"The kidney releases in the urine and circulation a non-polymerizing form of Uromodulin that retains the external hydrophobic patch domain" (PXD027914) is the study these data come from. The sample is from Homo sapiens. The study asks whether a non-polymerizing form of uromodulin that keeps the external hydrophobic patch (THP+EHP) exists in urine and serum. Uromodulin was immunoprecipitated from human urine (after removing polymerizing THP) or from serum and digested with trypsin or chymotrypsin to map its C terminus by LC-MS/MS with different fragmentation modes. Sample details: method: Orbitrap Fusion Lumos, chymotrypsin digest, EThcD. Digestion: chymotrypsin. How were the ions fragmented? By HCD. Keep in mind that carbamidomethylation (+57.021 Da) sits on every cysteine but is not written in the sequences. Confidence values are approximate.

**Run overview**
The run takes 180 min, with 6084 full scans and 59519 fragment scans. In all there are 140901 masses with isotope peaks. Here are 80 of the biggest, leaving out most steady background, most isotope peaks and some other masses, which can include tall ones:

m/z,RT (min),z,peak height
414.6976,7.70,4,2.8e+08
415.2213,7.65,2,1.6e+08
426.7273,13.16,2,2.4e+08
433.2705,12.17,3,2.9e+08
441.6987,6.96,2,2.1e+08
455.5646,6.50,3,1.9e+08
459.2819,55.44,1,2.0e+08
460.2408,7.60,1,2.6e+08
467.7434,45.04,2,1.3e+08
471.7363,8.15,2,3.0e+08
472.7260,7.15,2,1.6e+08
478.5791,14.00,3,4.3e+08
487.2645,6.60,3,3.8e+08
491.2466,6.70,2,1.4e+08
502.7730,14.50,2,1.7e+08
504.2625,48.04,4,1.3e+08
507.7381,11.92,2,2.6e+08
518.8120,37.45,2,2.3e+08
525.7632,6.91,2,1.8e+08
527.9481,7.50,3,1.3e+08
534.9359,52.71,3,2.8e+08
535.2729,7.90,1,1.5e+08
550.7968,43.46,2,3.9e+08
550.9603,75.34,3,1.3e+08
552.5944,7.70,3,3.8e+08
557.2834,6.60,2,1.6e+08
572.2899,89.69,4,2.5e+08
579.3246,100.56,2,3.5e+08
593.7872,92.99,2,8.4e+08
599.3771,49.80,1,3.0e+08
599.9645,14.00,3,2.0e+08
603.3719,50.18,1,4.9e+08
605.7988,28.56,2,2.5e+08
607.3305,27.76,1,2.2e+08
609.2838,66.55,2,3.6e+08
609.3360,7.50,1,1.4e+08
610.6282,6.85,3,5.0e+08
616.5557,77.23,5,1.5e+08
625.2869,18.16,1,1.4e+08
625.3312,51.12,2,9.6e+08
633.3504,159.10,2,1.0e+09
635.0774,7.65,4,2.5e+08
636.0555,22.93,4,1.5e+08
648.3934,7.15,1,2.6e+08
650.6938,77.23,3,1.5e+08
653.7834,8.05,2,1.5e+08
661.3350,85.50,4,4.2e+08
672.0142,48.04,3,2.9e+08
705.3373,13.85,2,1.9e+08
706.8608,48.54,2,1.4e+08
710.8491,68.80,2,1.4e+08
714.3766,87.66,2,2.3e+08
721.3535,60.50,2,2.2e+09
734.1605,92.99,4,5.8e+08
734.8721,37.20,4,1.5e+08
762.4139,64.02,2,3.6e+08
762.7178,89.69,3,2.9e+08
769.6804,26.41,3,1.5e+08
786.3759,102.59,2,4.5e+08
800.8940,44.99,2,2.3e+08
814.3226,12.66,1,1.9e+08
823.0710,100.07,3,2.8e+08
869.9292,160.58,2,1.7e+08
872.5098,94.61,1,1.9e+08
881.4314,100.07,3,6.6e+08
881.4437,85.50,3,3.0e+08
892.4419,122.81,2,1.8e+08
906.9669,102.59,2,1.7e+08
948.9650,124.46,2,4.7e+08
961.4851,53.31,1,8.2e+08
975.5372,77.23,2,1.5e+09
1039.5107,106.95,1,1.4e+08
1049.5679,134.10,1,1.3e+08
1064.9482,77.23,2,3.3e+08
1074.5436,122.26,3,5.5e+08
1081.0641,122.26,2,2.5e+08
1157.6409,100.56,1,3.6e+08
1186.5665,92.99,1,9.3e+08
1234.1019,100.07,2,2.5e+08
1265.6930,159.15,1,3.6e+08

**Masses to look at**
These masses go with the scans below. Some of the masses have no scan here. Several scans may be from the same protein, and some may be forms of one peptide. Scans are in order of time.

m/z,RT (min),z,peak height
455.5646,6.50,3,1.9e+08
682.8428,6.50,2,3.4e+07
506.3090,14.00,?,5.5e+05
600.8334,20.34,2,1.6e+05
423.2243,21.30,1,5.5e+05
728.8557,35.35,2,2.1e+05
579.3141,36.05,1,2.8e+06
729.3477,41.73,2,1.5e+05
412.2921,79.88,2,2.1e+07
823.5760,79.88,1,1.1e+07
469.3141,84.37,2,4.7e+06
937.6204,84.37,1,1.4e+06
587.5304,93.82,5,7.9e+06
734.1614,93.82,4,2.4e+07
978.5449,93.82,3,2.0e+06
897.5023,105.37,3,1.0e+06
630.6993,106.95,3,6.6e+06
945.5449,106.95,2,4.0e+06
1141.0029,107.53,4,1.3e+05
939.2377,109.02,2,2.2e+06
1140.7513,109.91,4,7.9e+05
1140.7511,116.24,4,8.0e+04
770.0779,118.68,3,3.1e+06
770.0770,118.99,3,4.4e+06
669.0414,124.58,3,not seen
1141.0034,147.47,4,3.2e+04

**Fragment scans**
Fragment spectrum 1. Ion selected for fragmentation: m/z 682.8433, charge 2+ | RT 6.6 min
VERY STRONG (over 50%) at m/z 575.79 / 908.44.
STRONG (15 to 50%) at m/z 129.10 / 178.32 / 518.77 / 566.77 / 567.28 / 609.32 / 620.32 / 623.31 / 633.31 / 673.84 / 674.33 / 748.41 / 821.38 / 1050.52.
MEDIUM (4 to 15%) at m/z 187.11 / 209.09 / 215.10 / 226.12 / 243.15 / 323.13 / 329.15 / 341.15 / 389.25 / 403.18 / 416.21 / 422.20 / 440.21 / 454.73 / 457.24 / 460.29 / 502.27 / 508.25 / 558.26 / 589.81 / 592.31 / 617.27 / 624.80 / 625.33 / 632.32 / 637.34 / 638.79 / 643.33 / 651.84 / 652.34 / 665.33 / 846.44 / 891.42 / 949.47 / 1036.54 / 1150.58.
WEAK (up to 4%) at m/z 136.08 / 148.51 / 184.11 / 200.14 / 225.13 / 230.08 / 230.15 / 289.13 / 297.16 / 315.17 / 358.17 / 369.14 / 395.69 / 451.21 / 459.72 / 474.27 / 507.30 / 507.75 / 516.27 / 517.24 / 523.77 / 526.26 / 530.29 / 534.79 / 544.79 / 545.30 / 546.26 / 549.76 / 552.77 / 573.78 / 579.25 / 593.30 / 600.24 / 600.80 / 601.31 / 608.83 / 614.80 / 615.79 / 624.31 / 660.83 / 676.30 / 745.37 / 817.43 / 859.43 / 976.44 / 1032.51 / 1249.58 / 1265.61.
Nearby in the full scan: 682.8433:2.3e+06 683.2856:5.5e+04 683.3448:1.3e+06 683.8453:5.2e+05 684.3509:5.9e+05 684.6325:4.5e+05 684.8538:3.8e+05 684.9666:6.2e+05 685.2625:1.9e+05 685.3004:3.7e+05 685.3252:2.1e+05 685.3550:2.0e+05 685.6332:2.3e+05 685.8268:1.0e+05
What each peak is: 389.25 [y(3) +RIT] | 460.29 [y(4) +A] | 620.32 [y(5) +C] | 748.41 [y(6) +K] | 908.44 [y(7) +C] | 454.73 [y(7)++] | 1036.54 [y(8) +K] | 518.77 [y(8)++] | 1150.58 [y(9) +N] | 575.79 [y(9)++] | 1265.61 [y(10) +D] | 633.31 [y(10)++] | 215.10 [b(2) +VD] | 329.15 [b(3) +N] | 457.24 [b(4) +K] | 617.27 [b(5) +C] | 745.37 [b(6) +K] | 976.44 [b(8) +CA] | 566.77 [b(9)++ +R] | 623.31 [b(10)++ +I] | 891.42 [y(7)-NH3] | 567.28 [y(9)-NH3++] | 624.31 [y(10)-H2O++] | 624.80 [y(10)-NH3++] | 440.21 [b(4)-NH3] | 600.24 [b(5)-NH3] | 558.26 [b(9)-NH3++] | 614.80 [b(10)-NH3++] | 187.11 [a(2)] | 673.84 [p-H2O++] | 674.33 [p-NH3++] | 230.08 [internal DN] | 243.15 [internal NK] | 289.13 [internal KC] | 358.17 [internal DNK] | 403.18 [internal NKC]
Putative IDs:
1) VDNKCKCARIT (confident)

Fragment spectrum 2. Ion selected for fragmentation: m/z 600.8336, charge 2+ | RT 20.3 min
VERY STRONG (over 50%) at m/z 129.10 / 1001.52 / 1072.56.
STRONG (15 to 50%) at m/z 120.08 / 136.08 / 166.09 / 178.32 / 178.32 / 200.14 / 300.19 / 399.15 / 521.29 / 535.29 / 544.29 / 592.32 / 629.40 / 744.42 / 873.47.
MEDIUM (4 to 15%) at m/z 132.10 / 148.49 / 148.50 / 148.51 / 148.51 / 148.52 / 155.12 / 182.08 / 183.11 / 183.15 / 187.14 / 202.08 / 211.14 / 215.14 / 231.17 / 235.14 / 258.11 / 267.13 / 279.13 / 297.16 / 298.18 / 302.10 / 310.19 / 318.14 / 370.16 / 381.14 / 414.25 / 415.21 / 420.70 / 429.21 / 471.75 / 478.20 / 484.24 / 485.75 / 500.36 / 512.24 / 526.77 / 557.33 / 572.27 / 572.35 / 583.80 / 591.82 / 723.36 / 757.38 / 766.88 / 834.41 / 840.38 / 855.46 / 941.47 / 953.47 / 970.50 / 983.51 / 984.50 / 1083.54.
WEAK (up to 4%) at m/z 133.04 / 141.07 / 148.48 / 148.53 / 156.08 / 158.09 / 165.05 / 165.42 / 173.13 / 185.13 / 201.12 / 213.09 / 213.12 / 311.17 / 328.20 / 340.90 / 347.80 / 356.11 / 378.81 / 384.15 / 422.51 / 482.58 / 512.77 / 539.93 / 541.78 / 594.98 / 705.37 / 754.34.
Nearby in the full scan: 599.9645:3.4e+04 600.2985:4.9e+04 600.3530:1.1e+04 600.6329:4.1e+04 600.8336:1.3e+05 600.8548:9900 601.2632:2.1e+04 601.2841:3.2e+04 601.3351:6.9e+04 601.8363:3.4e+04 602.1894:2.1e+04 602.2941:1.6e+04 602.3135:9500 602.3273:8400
What each peak is: 132.10 [y(1) +L] | 231.17 [y(2) +V] | 500.36 [y(4) +RI] | 629.40 [y(5) +E] | 744.42 [y(6) +D] | 873.47 [y(7) +E] | 1001.52 [y(8) +Q] | 1072.56 [y(9) +A] | 200.14 [b(2) +KA] | 328.20 [b(3) +Q] | 572.27 [b(5) +ED] | 429.21 [b(7)++ +ER] | 970.50 [b(8) +I] | 485.75 [b(8)++] | 535.29 [b(9)++ +V] | 855.46 [y(7)-H2O] | 983.51 [y(8)-H2O] | 984.50 [y(8)-NH3] | 183.11 [b(2)-NH3] | 310.19 [b(3)-H2O] | 311.17 [b(3)-NH3] | 840.38 [b(7)-NH3] | 420.70 [b(7)-NH3++] | 953.47 [b(8)-NH3] | 526.77 [b(9)-NH3++] | 591.82 [p-H2O++] | 592.32 [p-NH3++] | 258.11 [internal QE]
Putative IDs:
1) KAQEDERIVL (confident)

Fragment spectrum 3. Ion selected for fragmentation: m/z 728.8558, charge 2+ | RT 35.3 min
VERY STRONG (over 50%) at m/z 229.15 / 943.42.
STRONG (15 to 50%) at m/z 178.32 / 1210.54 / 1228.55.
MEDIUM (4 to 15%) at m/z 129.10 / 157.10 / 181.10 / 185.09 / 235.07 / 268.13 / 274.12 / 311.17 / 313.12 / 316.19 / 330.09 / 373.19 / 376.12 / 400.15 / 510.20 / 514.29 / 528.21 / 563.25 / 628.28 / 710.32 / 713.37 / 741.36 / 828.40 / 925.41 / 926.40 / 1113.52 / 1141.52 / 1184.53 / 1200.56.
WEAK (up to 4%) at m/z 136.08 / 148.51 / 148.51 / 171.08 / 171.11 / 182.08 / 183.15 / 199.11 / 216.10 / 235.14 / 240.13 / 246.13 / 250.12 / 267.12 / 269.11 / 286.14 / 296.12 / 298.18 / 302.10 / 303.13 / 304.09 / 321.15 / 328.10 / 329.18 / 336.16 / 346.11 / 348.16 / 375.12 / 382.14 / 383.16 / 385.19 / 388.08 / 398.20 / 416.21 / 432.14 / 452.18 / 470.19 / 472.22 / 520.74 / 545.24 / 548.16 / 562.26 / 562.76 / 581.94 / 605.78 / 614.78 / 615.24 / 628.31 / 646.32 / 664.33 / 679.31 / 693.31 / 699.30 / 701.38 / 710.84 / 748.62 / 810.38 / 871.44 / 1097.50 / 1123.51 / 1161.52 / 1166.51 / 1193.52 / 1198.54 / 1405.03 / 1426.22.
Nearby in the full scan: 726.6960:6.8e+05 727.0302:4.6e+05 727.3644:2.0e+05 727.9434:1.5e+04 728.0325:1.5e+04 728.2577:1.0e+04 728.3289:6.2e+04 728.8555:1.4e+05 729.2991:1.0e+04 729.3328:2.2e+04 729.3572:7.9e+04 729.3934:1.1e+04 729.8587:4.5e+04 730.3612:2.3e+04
What each peak is: 229.15 [y(2) +PL] | 316.19 [y(3) +S] | 514.29 [y(5) +PT] | 385.19 [b(3) +NNR] | 628.28 [b(5) +EN] | 741.36 [b(6) +I] | 828.40 [b(7) +S] | 943.42 [b(8) +D] | 472.22 [b(8)++] | 520.74 [b(9)++ +P] | 1141.52 [b(10) +T] | 1228.55 [b(11) +S] | 614.78 [b(11)++] | 298.18 [y(3)-H2O] | 810.38 [b(7)-H2O] | 925.41 [b(8)-H2O] | 926.40 [b(8)-NH3] | 1123.51 [b(10)-H2O] | 562.26 [b(10)-H2O++] | 1210.54 [b(11)-H2O] | 605.78 [b(11)-H2O++] | 713.37 [a(6)] | 1113.52 [a(10)] | 1200.56 [a(11)] | 157.10 [internal SP-CO] | 171.11 [internal PT-CO] | 181.10 [internal PT-H2O] | 185.09 [internal SP] | 199.11 [internal PT] | 268.13 [internal PTS-H2O] | 286.14 [internal PTS]
Putative IDs:
1) NNRENISDPTSPL (confident)

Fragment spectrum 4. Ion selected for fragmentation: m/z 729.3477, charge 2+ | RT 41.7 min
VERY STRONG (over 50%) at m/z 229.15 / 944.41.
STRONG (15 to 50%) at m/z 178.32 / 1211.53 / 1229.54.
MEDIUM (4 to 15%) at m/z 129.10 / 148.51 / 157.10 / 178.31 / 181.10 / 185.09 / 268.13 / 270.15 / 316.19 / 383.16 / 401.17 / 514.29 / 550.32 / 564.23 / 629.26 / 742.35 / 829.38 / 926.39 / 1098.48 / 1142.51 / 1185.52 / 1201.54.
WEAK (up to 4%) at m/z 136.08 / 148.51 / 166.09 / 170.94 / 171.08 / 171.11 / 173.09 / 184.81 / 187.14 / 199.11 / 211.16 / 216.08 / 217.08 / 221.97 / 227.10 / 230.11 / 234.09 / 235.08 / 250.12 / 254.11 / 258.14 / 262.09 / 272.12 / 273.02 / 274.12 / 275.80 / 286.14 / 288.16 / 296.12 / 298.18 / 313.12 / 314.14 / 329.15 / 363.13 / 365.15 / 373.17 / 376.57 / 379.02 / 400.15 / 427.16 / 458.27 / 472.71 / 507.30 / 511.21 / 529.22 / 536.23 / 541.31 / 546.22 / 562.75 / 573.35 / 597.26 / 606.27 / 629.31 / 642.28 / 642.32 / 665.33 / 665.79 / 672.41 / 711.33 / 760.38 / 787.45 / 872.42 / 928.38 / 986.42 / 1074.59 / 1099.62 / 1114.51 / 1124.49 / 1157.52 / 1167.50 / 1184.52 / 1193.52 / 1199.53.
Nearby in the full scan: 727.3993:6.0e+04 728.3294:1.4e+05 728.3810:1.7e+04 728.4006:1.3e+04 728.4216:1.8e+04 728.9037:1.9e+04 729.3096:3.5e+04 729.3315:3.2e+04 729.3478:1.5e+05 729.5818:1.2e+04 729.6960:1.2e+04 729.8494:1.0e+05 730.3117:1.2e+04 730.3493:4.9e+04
Compared with scan 3, the neutral mass is about 0.98 Da heavier. Recurring here: scan 3's y(2), y(3) and y(5). Shifted by that mass, divided by the ion's charge: scan 3's b(5) to 629.26, b(6) to 742.35, b(7) to 829.38, b(8) to 944.41, b(8)++ to 472.71.
What each peak is: 229.15 [y(2) +PL] | 316.19 [y(3) +S] | 514.29 [y(5) +PT] | 629.26 [b(5)] | 742.35 [b(6) +I] | 829.38 [b(7) +S] | 944.41 [b(8) +D] | 472.71 [b(8)++] | 1142.51 [b(10) +PT] | 1229.54 [b(11) +S] | 298.18 [y(3)-H2O] | 926.39 [b(8)-H2O] | 1124.49 [b(10)-H2O] | 562.75 [b(10)-H2O++] | 1211.53 [b(11)-H2O] | 606.27 [b(11)-H2O++] | 1114.51 [a(10)] | 1201.54 [a(11)] | 157.10 [internal SP-CO] | 171.11 [internal PT-CO] | 181.10 [internal PT-H2O] | 185.09 [internal SP] | 199.11 [internal PT] | 268.13 [internal PTS-H2O] | 286.14 [internal PTS] | 296.12 [internal DPT-H2O] | 314.14 [internal DPT] | 401.17 [internal SDPT]
Putative IDs:
1) N[Deamidated]NRENISDPTSPL (likely)
2) NNREN[Deamidated]ISDPTSPL (unlikely)
3) NN[Deamidated]RENISDPTSPL (unlikely)
Localization is not certain.

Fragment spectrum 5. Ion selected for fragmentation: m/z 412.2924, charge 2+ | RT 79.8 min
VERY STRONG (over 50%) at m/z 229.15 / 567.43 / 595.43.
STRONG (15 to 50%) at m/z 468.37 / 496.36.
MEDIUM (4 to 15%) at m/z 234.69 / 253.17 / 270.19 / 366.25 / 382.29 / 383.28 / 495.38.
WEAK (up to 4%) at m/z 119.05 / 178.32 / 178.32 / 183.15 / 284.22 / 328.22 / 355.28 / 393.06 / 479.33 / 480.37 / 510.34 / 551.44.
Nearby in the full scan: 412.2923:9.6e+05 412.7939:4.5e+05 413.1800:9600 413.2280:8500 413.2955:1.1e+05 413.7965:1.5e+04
What each peak is: 229.15 [y(2) +PL] | 328.22 [y(3) +V] | 270.19 [b(2) +IR] | 383.28 [b(3) +I] | 496.36 [b(4) +I] | 595.43 [b(5) +V] | 253.17 [b(2)-NH3] | 366.25 [b(3)-NH3] | 479.33 [b(4)-NH3] | 355.28 [a(3)] | 468.37 [a(4)] | 567.43 [a(5)]
Putative IDs:
1) IRIIVPL (confident)

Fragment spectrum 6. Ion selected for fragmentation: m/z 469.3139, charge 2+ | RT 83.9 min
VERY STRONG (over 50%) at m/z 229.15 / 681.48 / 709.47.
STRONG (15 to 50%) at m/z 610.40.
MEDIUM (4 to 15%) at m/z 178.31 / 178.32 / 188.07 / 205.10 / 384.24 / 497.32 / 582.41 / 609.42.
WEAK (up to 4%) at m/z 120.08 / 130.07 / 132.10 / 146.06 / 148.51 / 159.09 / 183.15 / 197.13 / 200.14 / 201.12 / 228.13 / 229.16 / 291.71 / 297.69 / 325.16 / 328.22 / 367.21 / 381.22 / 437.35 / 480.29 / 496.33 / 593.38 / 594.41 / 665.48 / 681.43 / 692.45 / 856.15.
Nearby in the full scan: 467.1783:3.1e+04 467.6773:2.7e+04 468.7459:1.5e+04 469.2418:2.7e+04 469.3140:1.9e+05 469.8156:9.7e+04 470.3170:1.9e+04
Against scan 5, this peptide measures about 114.04 Da heavier. Recurring here: scan 5's y(2) and y(3). Shifted by that mass: that scan's b(2) to 384.24 (b(3) here), b(3) to 497.32 (b(4) here), b(4) to 610.40 (b(5) here), b(5) to 709.47 (b(6) here).
What each peak is: 132.10 [y(1) +L] | 229.15 [y(2) +P] | 328.22 [y(3) +V] | 228.13 [b(2) +NI] | 384.24 [b(3) +R] | 497.32 [b(4) +I] | 610.40 [b(5) +I] | 709.47 [b(6) +V] | 367.21 [b(3)-NH3] | 480.29 [b(4)-NH3] | 593.38 [b(5)-NH3] | 692.45 [b(6)-NH3] | 200.14 [a(2)] | 582.41 [a(5)] | 681.48 [a(6)] | 197.13 [internal VP]
Putative IDs:
1) NIRIIVPL (confident)

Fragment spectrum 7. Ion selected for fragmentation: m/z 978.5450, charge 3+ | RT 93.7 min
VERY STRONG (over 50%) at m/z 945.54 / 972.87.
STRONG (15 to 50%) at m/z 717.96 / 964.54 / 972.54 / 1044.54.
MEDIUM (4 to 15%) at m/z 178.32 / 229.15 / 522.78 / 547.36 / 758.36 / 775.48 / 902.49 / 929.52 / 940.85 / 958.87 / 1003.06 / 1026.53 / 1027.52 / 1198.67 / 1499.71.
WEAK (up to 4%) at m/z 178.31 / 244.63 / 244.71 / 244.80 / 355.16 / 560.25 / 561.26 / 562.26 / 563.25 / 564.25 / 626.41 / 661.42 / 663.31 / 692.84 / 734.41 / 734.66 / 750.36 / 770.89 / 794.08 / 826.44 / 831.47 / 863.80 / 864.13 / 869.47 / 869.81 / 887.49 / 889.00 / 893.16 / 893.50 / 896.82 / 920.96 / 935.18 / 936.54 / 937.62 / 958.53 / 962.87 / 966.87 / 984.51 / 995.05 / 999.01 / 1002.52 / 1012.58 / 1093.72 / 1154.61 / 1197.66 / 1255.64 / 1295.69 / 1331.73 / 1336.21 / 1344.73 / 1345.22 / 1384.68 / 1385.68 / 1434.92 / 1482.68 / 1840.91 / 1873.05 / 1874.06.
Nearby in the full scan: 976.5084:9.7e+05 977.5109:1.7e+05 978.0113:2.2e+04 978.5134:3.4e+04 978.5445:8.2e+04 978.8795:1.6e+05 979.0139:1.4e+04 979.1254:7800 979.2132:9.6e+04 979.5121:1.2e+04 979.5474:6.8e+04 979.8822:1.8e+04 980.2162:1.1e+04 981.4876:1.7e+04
What each peak is: 229.15 [y(2) +PL] | 937.62 [y(8)] | 1093.72 [y(9) +R] | 547.36 [y(9)++] | 661.42 [y(11)++ +VE] | 1434.92 [y(12) +I] | 717.96 [y(12)++] | 775.48 [y(13)++ +D] | 945.54 [y(16)++ +PNE] | 1003.06 [y(17)++ +D] | 1154.61 [y(20)++ +SSE] | 626.41 [b(5)] | 929.52 [b(8) +SSE] | 1044.54 [b(9) +D] | 522.78 [b(9)++] | 1255.64 [b(11) +PN] | 1384.68 [b(12) +E] | 692.84 [b(12)++] | 1499.71 [b(13) +D] | 750.36 [b(13)++] | 1840.91 [b(16) +IVE] | 920.96 [b(16)++] | 999.01 [b(17)++ +R] | 1873.05 [y(16)-NH3] | 936.54 [y(16)-H2O++] | 1026.53 [b(9)-H2O] | 1027.52 [b(9)-NH3] | 1482.68 [b(13)-NH3] | 1344.73 [b(23)-NH3++] | 972.54 [p-H2O+++] | 972.87 [p-NH3+++] | 1345.22 [b(23)-NH3++ isotope] | 1385.68 [b(12) isotope] | 1874.06 [y(16)-NH3 isotope]
Putative IDs:
1) SRIIRSSEDPNEDIVERNIRIIVPL (probable)

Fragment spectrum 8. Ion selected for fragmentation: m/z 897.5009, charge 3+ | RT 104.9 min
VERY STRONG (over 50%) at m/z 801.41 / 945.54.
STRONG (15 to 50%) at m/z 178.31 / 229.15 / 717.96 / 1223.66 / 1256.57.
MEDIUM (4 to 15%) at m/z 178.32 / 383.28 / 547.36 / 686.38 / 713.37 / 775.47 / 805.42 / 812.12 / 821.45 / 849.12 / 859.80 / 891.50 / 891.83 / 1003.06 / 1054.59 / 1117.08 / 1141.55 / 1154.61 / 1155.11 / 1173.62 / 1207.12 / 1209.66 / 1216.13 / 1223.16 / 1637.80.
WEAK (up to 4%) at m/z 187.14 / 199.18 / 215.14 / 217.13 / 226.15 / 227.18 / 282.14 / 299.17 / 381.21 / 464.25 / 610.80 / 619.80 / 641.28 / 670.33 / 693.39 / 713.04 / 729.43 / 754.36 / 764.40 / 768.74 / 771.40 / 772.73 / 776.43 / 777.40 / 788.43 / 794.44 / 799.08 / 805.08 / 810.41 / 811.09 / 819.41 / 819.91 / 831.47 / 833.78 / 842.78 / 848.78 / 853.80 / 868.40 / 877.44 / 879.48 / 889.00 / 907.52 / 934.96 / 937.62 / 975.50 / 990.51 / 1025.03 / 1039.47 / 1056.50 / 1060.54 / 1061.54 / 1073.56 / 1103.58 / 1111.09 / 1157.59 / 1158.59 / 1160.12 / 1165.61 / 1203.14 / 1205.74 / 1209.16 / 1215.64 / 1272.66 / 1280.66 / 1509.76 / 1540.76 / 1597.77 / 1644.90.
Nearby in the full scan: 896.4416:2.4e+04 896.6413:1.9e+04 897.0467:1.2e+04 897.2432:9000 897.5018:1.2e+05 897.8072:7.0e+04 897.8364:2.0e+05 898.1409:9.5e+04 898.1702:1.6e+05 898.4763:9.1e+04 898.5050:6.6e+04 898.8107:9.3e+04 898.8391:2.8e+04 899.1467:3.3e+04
Against scan 7, the neutral mass is about 243.13 Da lighter. The peaks in common include that scan's y(2), y(8), y(9)++, y(12)++, y(13)++, y(16)++, y(17)++ and y(20)++. Shifted by that mass: that scan's b(5) to 383.28 (b(3) here), b(8) to 686.38 (b(6) here), b(9) to 801.41 (b(7) here), b(12) to 1141.55 (b(10) here), b(13) to 1256.57 (b(11) here).
What each peak is: 229.15 [y(2) +PL] | 937.62 [y(8)] | 547.36 [y(9)++ +R] | 717.96 [y(12)++ +IVE] | 775.47 [y(13)++ +D] | 945.54 [y(16)++ +PNE] | 1003.06 [y(17)++ +D] | 1111.09 [y(19)++ +SE] | 1154.61 [y(20)++ +S] | 859.80 [y(22)+++ +IR] | 227.18 [b(2) +II] | 383.28 [b(3) +R] | 686.38 [b(6) +SSE] | 801.41 [b(7) +D] | 1141.55 [b(10) +PNE] | 1256.57 [b(11) +D] | 1597.77 [b(14) +IVE] | 877.44 [b(15)++ +R] | 1205.74 [y(10)-NH3] | 1223.66 [y(21)-H2O++] | 1060.54 [b(18)-NH3++] | 1117.08 [b(19)-NH3++] | 1173.62 [b(20)-NH3++] | 1223.16 [b(21)-NH3++] | 199.18 [a(2)] | 891.50 [p-H2O+++] | 891.83 [p-NH3+++] | 1155.11 [y(20)++ isotope]
Putative IDs:
1) IIRSSEDPNEDIVERNIRIIVPL (probable)

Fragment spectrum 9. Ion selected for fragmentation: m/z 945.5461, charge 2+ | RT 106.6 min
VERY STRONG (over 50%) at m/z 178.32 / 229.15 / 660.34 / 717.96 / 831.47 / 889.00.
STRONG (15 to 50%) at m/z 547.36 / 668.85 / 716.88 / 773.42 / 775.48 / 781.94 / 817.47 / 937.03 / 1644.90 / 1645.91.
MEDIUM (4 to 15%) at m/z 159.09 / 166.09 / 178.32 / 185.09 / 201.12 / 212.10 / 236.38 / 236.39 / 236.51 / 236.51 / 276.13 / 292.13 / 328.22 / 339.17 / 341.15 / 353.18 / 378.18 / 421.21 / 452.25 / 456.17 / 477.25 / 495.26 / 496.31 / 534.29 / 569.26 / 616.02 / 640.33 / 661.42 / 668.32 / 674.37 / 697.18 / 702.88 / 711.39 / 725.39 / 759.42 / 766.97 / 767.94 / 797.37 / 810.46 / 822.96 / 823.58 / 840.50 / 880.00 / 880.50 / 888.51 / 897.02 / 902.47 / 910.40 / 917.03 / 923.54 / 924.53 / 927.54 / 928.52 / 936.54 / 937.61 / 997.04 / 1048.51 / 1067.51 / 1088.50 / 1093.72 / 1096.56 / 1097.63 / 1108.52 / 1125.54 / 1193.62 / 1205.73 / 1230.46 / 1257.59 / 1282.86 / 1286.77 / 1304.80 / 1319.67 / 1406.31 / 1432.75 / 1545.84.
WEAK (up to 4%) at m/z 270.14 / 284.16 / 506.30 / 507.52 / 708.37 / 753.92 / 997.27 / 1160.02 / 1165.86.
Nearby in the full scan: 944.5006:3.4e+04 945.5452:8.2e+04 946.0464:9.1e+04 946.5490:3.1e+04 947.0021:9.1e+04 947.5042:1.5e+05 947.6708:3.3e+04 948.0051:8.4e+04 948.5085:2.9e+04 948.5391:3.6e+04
Against scan 8, the neutral mass is about 800.40 Da lighter. Shared peaks include that scan's y(2), y(8), y(9)++, y(12)++ and y(13)++. Shifted by that mass: scan 8's b(10) to 341.15 (b(3) here), b(11) to 456.17 (b(4) here), b(14) to 797.37 (b(7) here).
What each peak is: 229.15 [y(2) +PL] | 328.22 [y(3) +V] | 823.58 [y(7)] | 937.61 [y(8) +N] | 1093.72 [y(9) +R] | 547.36 [y(9)++] | 661.42 [y(11)++ +VE] | 717.96 [y(12)++ +I] | 775.48 [y(13)++ +D] | 897.02 [y(15)++ +NE] | 212.10 [b(2) +PN] | 341.15 [b(3) +E] | 456.17 [b(4) +D] | 569.26 [b(5) +I] | 668.32 [b(6) +V] | 797.37 [b(7) +E] | 1067.51 [b(9) +RN] | 668.85 [b(11)++ +IR] | 725.39 [b(12)++ +I] | 781.94 [b(13)++ +I] | 831.47 [b(14)++ +V] | 880.00 [b(15)++ +P] | 1205.73 [y(10)-NH3] | 1304.80 [y(11)-NH3] | 766.97 [y(13)-NH3++] | 888.51 [y(15)-NH3++] | 1319.67 [b(11)-NH3] | 660.34 [b(11)-NH3++] | 1432.75 [b(12)-NH3] | 716.88 [b(12)-NH3++] | 1545.84 [b(13)-NH3] | 773.42 [b(13)-NH3++] | 1644.90 [b(14)-NH3] | 822.96 [b(14)-NH3++] | 640.33 [a(6)] | 936.54 [p-H2O++] | 937.03 [p-NH3++] | 880.50 [b(15)++ isotope] | 1645.91 [b(14)-NH3 isotope]
Putative IDs:
1) PNEDIVERNIRIIVPL (confident)

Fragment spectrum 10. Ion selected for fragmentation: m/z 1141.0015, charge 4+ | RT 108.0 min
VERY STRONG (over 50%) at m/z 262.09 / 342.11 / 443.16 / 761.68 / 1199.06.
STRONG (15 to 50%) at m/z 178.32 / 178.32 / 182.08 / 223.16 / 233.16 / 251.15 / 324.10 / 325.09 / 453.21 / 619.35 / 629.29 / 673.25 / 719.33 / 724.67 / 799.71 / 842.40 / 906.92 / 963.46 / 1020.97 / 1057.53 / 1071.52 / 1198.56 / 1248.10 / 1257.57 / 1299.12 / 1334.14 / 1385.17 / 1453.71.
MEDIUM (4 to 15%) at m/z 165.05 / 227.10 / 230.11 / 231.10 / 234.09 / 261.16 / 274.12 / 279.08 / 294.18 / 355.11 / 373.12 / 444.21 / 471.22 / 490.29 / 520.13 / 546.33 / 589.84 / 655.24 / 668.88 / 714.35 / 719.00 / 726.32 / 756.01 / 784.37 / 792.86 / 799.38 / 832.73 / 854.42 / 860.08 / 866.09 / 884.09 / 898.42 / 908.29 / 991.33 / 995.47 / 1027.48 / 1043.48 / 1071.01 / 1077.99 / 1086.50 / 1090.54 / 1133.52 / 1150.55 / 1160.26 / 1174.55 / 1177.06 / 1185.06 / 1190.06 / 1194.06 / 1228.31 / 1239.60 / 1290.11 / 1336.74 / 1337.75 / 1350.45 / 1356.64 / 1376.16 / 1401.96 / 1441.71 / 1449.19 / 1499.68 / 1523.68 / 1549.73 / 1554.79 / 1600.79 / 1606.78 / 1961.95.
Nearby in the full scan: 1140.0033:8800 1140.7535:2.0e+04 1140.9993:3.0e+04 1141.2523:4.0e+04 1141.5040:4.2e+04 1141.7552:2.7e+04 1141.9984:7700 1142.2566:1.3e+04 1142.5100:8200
What each peak is: 182.08 [y(1) +Y] | 342.11 [y(2) +C] | 443.16 [y(3) +T] | 673.25 [y(5) +TE] | 1350.45 [y(11)] | 251.15 [b(2) +HL] | 453.21 [b(4) +SD] | 726.32 [b(6) +LC] | 854.42 [b(7) +K] | 1257.57 [b(10) +KCD] | 629.29 [b(10)++] | 792.86 [b(13)++ +PTE] | 842.40 [b(14)++ +V] | 906.92 [b(15)++ +E] | 963.46 [b(16)++ +L] | 1020.97 [b(17)++ +D] | 1077.99 [b(18)++ +N] | 719.00 [b(18)+++] | 761.68 [b(19)+++ +Q] | 1198.56 [b(20)++ +I] | 799.38 [b(20)+++] | 1248.10 [b(21)++ +V] | 866.09 [b(22)+++ +T] | 1334.14 [b(23)++ +A] | 324.10 [y(2)-H2O] | 655.24 [y(5)-H2O] | 719.33 [b(12)-H2O++] | 1133.52 [b(19)-NH3++] | 1190.06 [b(20)-NH3++] | 1239.60 [b(21)-NH3++] | 1290.11 [b(22)-NH3++] | 1376.16 [b(24)-NH3++] | 223.16 [a(2)] | 230.11 [internal TQ] | 231.10 [internal TE] | 234.09 [internal TC-CO] | 262.09 [internal TC] | 373.12 [internal CDP] | 471.22 [internal LDNQ] | 520.13 [internal CDED] | 799.71 [b(20)+++ isotope] | 1199.06 [b(20)++ isotope]
Putative IDs:
1) HLSDLCKKCDPTEVELDNQIVTATQSNICDEDSATETCY via the M+1 peak (likely)
2) HLSDLCKKCDPTEVELDNQIVTATQ[Deamidated]SNICDEDSATETCY (unlikely)
The extra dalton could be deamidation or an isotope peak.

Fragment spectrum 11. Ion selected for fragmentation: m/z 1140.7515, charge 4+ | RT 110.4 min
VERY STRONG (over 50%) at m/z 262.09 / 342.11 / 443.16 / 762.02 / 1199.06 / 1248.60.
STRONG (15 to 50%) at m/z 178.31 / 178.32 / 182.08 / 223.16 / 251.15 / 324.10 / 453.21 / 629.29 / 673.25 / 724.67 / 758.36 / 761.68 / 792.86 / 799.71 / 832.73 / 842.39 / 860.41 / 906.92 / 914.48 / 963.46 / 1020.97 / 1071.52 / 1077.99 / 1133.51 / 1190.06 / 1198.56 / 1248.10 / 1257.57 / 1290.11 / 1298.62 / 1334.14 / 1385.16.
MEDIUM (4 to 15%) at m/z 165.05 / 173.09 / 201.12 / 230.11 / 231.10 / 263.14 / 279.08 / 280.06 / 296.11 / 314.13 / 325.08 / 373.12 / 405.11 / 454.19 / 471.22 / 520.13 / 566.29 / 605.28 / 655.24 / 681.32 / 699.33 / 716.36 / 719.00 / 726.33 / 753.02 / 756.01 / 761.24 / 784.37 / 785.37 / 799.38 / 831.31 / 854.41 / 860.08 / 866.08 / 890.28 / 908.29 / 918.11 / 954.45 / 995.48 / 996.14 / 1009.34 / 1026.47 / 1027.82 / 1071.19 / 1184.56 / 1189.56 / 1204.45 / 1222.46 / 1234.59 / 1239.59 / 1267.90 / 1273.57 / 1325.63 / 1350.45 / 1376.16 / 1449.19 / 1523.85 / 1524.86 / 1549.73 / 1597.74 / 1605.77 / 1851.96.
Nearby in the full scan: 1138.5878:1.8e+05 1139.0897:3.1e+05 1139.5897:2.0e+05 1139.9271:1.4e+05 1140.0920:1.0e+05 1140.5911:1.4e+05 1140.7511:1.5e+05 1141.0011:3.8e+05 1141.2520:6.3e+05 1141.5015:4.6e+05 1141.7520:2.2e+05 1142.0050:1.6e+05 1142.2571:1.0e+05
What each peak is: 182.08 [y(1) +Y] | 342.11 [y(2) +C] | 443.16 [y(3) +T] | 673.25 [y(5) +TE] | 1350.45 [y(11)] | 251.15 [b(2) +HL] | 453.21 [b(4) +SD] | 566.29 [b(5) +L] | 726.33 [b(6) +C] | 854.41 [b(7) +K] | 1257.57 [b(10) +KCD] | 629.29 [b(10)++] | 792.86 [b(13)++ +PTE] | 842.39 [b(14)++ +V] | 906.92 [b(15)++ +E] | 963.46 [b(16)++ +L] | 1020.97 [b(17)++ +D] | 1077.99 [b(18)++ +N] | 719.00 [b(18)+++] | 761.68 [b(19)+++ +Q] | 1198.56 [b(20)++ +I] | 799.38 [b(20)+++] | 1248.10 [b(21)++ +V] | 1298.62 [b(22)++ +T] | 866.08 [b(22)+++] | 1334.14 [b(23)++ +A] | 1605.77 [b(28)++] | 324.10 [y(2)-H2O] | 655.24 [y(5)-H2O] | 954.45 [b(16)-H2O++] | 1133.51 [b(19)-NH3++] | 1189.56 [b(20)-H2O++] | 1190.06 [b(20)-NH3++] | 1239.59 [b(21)-NH3++] | 1290.11 [b(22)-NH3++] | 1325.63 [b(23)-NH3++] | 1376.16 [b(24)-NH3++] | 223.16 [a(2)] | 173.09 [internal TA] | 201.12 [internal LS] | 230.11 [internal TQ] | 231.10 [internal TE] | 262.09 [internal TC] | 314.13 [internal DPT] | 373.12 [internal CDP] | 405.11 [internal CDE] | 471.22 [internal LDNQ] | 520.13 [internal CDED] | 762.02 [b(19)+++ isotope] | 799.71 [b(20)+++ isotope] | 1199.06 [b(20)++ isotope] | 1248.60 [b(21)++ isotope]
Putative IDs:
1) HLSDLCKKCDPTEVELDNQIVTATQSNICDEDSATETCY (confident)

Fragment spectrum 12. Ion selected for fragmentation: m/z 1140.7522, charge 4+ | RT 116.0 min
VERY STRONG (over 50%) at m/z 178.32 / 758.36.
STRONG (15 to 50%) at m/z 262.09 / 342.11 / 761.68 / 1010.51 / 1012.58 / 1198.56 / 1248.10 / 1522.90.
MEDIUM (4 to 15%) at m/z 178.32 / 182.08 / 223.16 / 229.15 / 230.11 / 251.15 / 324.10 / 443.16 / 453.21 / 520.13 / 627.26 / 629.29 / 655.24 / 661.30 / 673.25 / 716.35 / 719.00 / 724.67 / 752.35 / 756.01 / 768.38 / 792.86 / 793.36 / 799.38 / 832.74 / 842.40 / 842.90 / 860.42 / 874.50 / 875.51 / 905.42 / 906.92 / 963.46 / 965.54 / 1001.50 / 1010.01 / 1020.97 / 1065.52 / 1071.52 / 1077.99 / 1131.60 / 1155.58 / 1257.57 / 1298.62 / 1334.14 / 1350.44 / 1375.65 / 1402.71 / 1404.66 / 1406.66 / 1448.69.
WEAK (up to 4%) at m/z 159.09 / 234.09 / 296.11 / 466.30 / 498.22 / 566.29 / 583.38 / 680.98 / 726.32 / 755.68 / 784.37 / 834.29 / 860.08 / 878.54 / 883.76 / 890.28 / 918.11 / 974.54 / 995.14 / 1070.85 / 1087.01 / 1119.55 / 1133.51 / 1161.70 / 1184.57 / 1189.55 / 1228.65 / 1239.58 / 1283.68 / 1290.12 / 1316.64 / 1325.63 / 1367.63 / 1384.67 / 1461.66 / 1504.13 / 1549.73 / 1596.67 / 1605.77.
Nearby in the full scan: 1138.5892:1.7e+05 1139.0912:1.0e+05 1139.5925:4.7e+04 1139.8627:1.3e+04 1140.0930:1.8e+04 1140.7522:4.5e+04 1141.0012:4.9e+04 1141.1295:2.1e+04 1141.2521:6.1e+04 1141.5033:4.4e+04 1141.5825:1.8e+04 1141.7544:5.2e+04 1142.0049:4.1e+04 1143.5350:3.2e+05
The same precursor as scan 11, but 6 min later. Recurring here: that scan's b(22)++, b(23)++, b(28)++, y(1), y(2), y(3), y(5) and y(11).
What each peak is: 182.08 [y(1) +Y] | 342.11 [y(2) +C] | 443.16 [y(3) +T] | 673.25 [y(5) +TE] | 1350.44 [y(11)] | 251.15 [b(2) +HL] | 453.21 [b(4) +SD] | 566.29 [b(5) +L] | 726.32 [b(6) +C] | 1257.57 [b(10)] | 629.29 [b(10)++] | 792.86 [b(13)++ +PTE] | 842.40 [b(14)++ +V] | 906.92 [b(15)++ +E] | 963.46 [b(16)++ +L] | 1020.97 [b(17)++ +D] | 680.98 [b(17)+++] | 1077.99 [b(18)++ +N] | 719.00 [b(18)+++] | 761.68 [b(19)+++ +Q] | 1198.56 [b(20)++ +I] | 799.38 [b(20)+++] | 1248.10 [b(21)++ +V] | 1298.62 [b(22)++ +T] | 1334.14 [b(23)++ +A] | 1384.67 [b(24)++ +T] | 1448.69 [b(25)++ +Q] | 995.14 [b(26)+++ +S] | 1605.77 [b(28)++ +NI] | 1070.85 [b(28)+++] | 324.10 [y(2)-H2O] | 655.24 [y(5)-H2O] | 1133.51 [b(19)-NH3++] | 1189.55 [b(20)-H2O++] | 1290.12 [b(22)-NH3++] | 1325.63 [b(23)-NH3++] | 1375.65 [b(24)-H2O++] | 223.16 [a(2)] | 520.13 [internal CDED] | 793.36 [b(13)++ isotope] | 842.90 [b(14)++ isotope]
Putative IDs:
1) HLSDLCKKCDPTEVELDNQIVTATQSNICDEDSATETCY (confident)

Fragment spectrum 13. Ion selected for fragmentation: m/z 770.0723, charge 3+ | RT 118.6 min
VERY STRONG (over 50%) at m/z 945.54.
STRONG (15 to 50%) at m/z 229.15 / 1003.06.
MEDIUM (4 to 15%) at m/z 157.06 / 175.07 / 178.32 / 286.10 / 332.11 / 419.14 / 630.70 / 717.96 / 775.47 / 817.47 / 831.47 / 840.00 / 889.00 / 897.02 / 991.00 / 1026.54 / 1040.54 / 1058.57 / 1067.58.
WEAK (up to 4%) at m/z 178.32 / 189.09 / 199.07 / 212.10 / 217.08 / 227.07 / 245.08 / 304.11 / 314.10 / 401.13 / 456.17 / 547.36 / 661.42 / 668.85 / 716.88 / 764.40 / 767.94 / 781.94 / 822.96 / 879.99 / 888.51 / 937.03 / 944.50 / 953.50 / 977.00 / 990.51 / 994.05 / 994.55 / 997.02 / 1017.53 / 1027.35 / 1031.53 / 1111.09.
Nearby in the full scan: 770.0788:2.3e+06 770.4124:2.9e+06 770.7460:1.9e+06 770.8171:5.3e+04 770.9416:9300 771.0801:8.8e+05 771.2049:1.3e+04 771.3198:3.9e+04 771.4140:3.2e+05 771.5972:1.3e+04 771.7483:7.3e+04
Relative to scan 8, the neutral mass is about 382.29 Da lighter. Recurring here: scan 8's y(2), y(9)++, y(12)++, y(13)++, y(16)++, y(17)++ and y(19)++.
What each peak is: 229.15 [y(2) +PL] | 547.36 [y(9)++] | 661.42 [y(11)++ +VE] | 717.96 [y(12)++ +I] | 775.47 [y(13)++ +D] | 840.00 [y(14)++ +E] | 897.02 [y(15)++ +N] | 945.54 [y(16)++ +P] | 1003.06 [y(17)++ +D] | 1067.58 [y(18)++ +E] | 1111.09 [y(19)++ +S] | 175.07 [b(2) +SS] | 304.11 [b(3) +E] | 419.14 [b(4) +D] | 991.00 [b(17)++] | 1040.54 [b(18)++ +V] | 888.51 [y(15)-NH3++] | 937.03 [y(16)-NH3++] | 994.05 [y(17)-H2O++] | 994.55 [y(17)-NH3++] | 1058.57 [y(18)-H2O++] | 157.06 [b(2)-H2O] | 286.10 [b(3)-H2O] | 401.13 [b(4)-H2O] | 1031.53 [b(18)-H2O++] | 764.40 [p-NH3+++] | 189.09 [internal SE-CO] | 199.07 [internal SE-H2O] | 212.10 [internal PN] | 217.08 [internal SE] | 227.07 [internal ED-H2O] | 245.08 [internal ED] | 314.10 [internal SED-H2O] | 332.11 [internal SED] | 456.17 [internal EDPN]
Putative IDs:
1) SSEDPNEDIVERNIRIIVPL (probable)

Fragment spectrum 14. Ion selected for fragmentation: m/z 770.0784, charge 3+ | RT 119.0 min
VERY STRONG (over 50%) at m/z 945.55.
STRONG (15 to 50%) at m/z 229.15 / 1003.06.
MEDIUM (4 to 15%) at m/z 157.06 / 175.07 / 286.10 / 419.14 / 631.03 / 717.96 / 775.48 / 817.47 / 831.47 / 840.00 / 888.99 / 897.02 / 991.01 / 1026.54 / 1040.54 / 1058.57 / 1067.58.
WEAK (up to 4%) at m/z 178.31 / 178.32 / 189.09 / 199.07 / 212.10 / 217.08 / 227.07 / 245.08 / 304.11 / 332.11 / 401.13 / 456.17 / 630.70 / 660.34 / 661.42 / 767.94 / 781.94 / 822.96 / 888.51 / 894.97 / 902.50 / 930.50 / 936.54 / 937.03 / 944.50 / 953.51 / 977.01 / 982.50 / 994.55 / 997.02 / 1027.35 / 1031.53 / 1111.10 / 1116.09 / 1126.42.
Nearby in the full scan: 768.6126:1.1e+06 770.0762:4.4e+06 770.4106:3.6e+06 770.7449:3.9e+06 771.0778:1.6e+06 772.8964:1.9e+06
Same precursor as scan 13 and at about the same time. Shared peaks include scan 13's y(12)++, y(13)++, y(14)++, y(15)++, y(16)++, y(17)++, y(18)++ and y(19)++.
What each peak is: 229.15 [y(2) +PL] | 661.42 [y(11)++] | 717.96 [y(12)++ +I] | 775.48 [y(13)++ +D] | 840.00 [y(14)++ +E] | 897.02 [y(15)++ +N] | 945.55 [y(16)++ +P] | 1003.06 [y(17)++ +D] | 1067.58 [y(18)++ +E] | 1111.10 [y(19)++ +S] | 175.07 [b(2) +SS] | 304.11 [b(3) +E] | 419.14 [b(4) +D] | 991.01 [b(17)++] | 1040.54 [b(18)++ +V] | 888.51 [y(15)-NH3++] | 936.54 [y(16)-H2O++] | 937.03 [y(16)-NH3++] | 994.55 [y(17)-NH3++] | 1058.57 [y(18)-H2O++] | 157.06 [b(2)-H2O] | 286.10 [b(3)-H2O] | 401.13 [b(4)-H2O] | 1031.53 [b(18)-H2O++] | 189.09 [internal SE-CO] | 199.07 [internal SE-H2O] | 212.10 [internal PN] | 217.08 [internal SE] | 227.07 [internal ED-H2O] | 245.08 [internal ED] | 332.11 [internal SED] | 456.17 [internal EDPN]
Putative IDs:
1) SSEDPNEDIVERNIRIIVPL (confident)

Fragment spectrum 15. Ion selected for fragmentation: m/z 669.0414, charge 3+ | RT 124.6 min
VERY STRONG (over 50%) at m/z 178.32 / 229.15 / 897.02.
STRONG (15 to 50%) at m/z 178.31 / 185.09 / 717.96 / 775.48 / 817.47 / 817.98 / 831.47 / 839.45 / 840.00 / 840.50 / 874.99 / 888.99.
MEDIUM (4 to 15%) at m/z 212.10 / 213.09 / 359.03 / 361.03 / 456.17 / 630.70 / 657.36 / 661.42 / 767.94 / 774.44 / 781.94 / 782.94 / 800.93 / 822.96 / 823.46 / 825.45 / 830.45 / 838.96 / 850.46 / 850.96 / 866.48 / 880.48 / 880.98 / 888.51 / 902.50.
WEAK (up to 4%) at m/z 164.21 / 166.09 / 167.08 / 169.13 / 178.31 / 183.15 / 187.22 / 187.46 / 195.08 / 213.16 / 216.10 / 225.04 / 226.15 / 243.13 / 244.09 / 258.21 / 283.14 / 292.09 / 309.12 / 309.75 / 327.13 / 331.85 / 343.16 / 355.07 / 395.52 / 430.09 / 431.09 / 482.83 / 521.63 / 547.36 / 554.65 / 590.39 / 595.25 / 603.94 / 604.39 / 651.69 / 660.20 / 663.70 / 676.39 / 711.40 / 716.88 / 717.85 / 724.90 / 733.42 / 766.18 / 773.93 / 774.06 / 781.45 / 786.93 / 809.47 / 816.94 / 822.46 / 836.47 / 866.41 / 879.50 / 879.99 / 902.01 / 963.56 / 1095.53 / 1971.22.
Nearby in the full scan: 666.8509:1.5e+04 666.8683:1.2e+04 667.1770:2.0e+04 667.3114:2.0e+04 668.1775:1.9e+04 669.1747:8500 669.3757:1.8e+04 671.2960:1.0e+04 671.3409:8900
Against scan 9, the neutral mass is about 115.02 Da heavier. Shared peaks include that scan's y(2), y(9)++, y(11)++, y(12)++, y(13)++ and y(15)++. Moved by the same mass, divided by the ion's charge: scan 9's b(2) to 327.13 (b(3) here), b(3) to 456.17 (b(4) here), b(13)++ to 839.45 (b(14)++ here), b(14)++ to 888.99 (b(15)++ here).
What each peak is: 229.15 [y(2) +PL] | 547.36 [y(9)++] | 661.42 [y(11)++ +VE] | 717.96 [y(12)++ +I] | 775.48 [y(13)++ +D] | 840.00 [y(14)++ +E] | 897.02 [y(15)++ +N] | 630.70 [y(16)+++ +P] | 213.09 [b(2) +DP] | 327.13 [b(3) +N] | 456.17 [b(4) +E] | 839.45 [b(14)++] | 888.99 [b(15)++ +V] | 888.51 [y(15)-NH3++] | 195.08 [b(2)-H2O] | 309.12 [b(3)-H2O] | 717.85 [b(12)-NH3++] | 830.45 [b(14)-H2O++] | 880.48 [b(15)-NH3++] | 185.09 [a(2)] | 212.10 [internal PN] | 213.16 [internal IV] | 216.10 [internal NE-CO] | 244.09 [internal NE] | 840.50 [y(14)++ isotope] | 880.98 [b(15)-NH3++ isotope]
Putative IDs:
1) DPNEDIVERNIRIIVPL (confident)

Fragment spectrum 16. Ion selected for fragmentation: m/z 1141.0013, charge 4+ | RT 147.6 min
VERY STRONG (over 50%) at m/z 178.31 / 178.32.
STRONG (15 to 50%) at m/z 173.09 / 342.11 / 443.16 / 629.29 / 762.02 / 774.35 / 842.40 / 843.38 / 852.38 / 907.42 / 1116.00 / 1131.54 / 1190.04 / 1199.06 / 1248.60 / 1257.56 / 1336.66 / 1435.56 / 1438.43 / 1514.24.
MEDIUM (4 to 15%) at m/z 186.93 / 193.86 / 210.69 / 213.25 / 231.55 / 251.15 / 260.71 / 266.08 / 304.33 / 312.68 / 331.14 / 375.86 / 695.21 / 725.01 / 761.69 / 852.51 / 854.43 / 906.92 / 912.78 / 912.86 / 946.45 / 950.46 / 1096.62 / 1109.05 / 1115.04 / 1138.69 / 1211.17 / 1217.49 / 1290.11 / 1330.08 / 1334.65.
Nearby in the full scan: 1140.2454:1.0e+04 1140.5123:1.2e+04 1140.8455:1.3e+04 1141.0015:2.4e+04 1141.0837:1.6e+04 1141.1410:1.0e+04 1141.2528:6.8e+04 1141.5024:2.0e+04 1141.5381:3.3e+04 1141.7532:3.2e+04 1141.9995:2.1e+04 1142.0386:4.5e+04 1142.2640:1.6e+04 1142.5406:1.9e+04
What each peak is: 342.11 [y(2) +CY] | 443.16 [y(3) +T] | 251.15 [b(2) +HL] | 854.43 [b(7)] | 1257.56 [b(10) +KCD] | 629.29 [b(10)++] | 842.40 [b(14)++] | 906.92 [b(15)++ +E] | 762.02 [b(19)+++] | 1199.06 [b(20)++ +I] | 1248.60 [b(21)++ +V] | 1334.65 [b(23)++ +TA] | 1190.04 [b(20)-H2O++] | 1290.11 [b(22)-H2O++] | 907.42 [b(15)++ isotope]
Putative IDs:
1) HLSDLCKKCDPTEVELDN[Deamidated]QIVTATQSNICDEDSATETCY (unlikely)
2) HLSDLCKKCDPTEVELDNQIVTATQSNICDEDSATETCY via the M+1 peak (unlikely)
3) HLSDLCKKCDPTEVELDNQ[Deamidated]IVTATQSNICDEDSATETCY (unlikely)

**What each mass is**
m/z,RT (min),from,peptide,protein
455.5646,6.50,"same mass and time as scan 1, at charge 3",VDNKCKCARIT,JCHAIN
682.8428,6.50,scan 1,VDNKCKCARIT,JCHAIN
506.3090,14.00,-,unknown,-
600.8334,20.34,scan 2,KAQEDERIVL,JCHAIN
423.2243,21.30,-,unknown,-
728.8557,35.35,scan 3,NNRENISDPTSPL,JCHAIN
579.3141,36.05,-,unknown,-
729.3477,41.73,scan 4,N[Deamidated]NRENISDPTSPL (site uncertain),JCHAIN
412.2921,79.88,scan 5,IRIIVPL,JCHAIN
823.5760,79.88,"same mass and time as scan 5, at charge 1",IRIIVPL,JCHAIN
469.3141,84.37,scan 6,NIRIIVPL,JCHAIN
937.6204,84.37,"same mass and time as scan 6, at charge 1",NIRIIVPL,JCHAIN
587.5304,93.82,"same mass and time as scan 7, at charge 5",SRIIRSSEDPNEDIVERNIRIIVPL,JCHAIN
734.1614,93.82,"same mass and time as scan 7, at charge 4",SRIIRSSEDPNEDIVERNIRIIVPL,JCHAIN
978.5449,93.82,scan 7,SRIIRSSEDPNEDIVERNIRIIVPL,JCHAIN
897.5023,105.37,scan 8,IIRSSEDPNEDIVERNIRIIVPL,JCHAIN
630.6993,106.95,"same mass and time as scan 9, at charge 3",PNEDIVERNIRIIVPL,JCHAIN
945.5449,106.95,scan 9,PNEDIVERNIRIIVPL,JCHAIN
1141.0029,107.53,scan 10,HLSDLCKKCDPTEVELDNQIVTATQSNICDEDSATETCY via the M+1 peak (uncertain),JCHAIN
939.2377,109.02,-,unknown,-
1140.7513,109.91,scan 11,HLSDLCKKCDPTEVELDNQIVTATQSNICDEDSATETCY,JCHAIN
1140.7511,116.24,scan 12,HLSDLCKKCDPTEVELDNQIVTATQSNICDEDSATETCY,JCHAIN
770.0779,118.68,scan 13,SSEDPNEDIVERNIRIIVPL,JCHAIN
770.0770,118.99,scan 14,SSEDPNEDIVERNIRIIVPL,JCHAIN
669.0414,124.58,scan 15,DPNEDIVERNIRIIVPL,JCHAIN
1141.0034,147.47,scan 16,HLSDLCKKCDPTEVELDN[Deamidated]QIVTATQSNICDEDSATETCY (modification uncertain),JCHAIN

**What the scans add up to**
- Scans 1, 2, 3, 4, 5, 6, 7, 8, 9, 10, 11, 12, 13, 14, 15 and 16: 11 peptides of Immunoglobulin J chain (JCHAIN, P01591). These scans cover residues 21-79 and 86-124 of its 159 residues.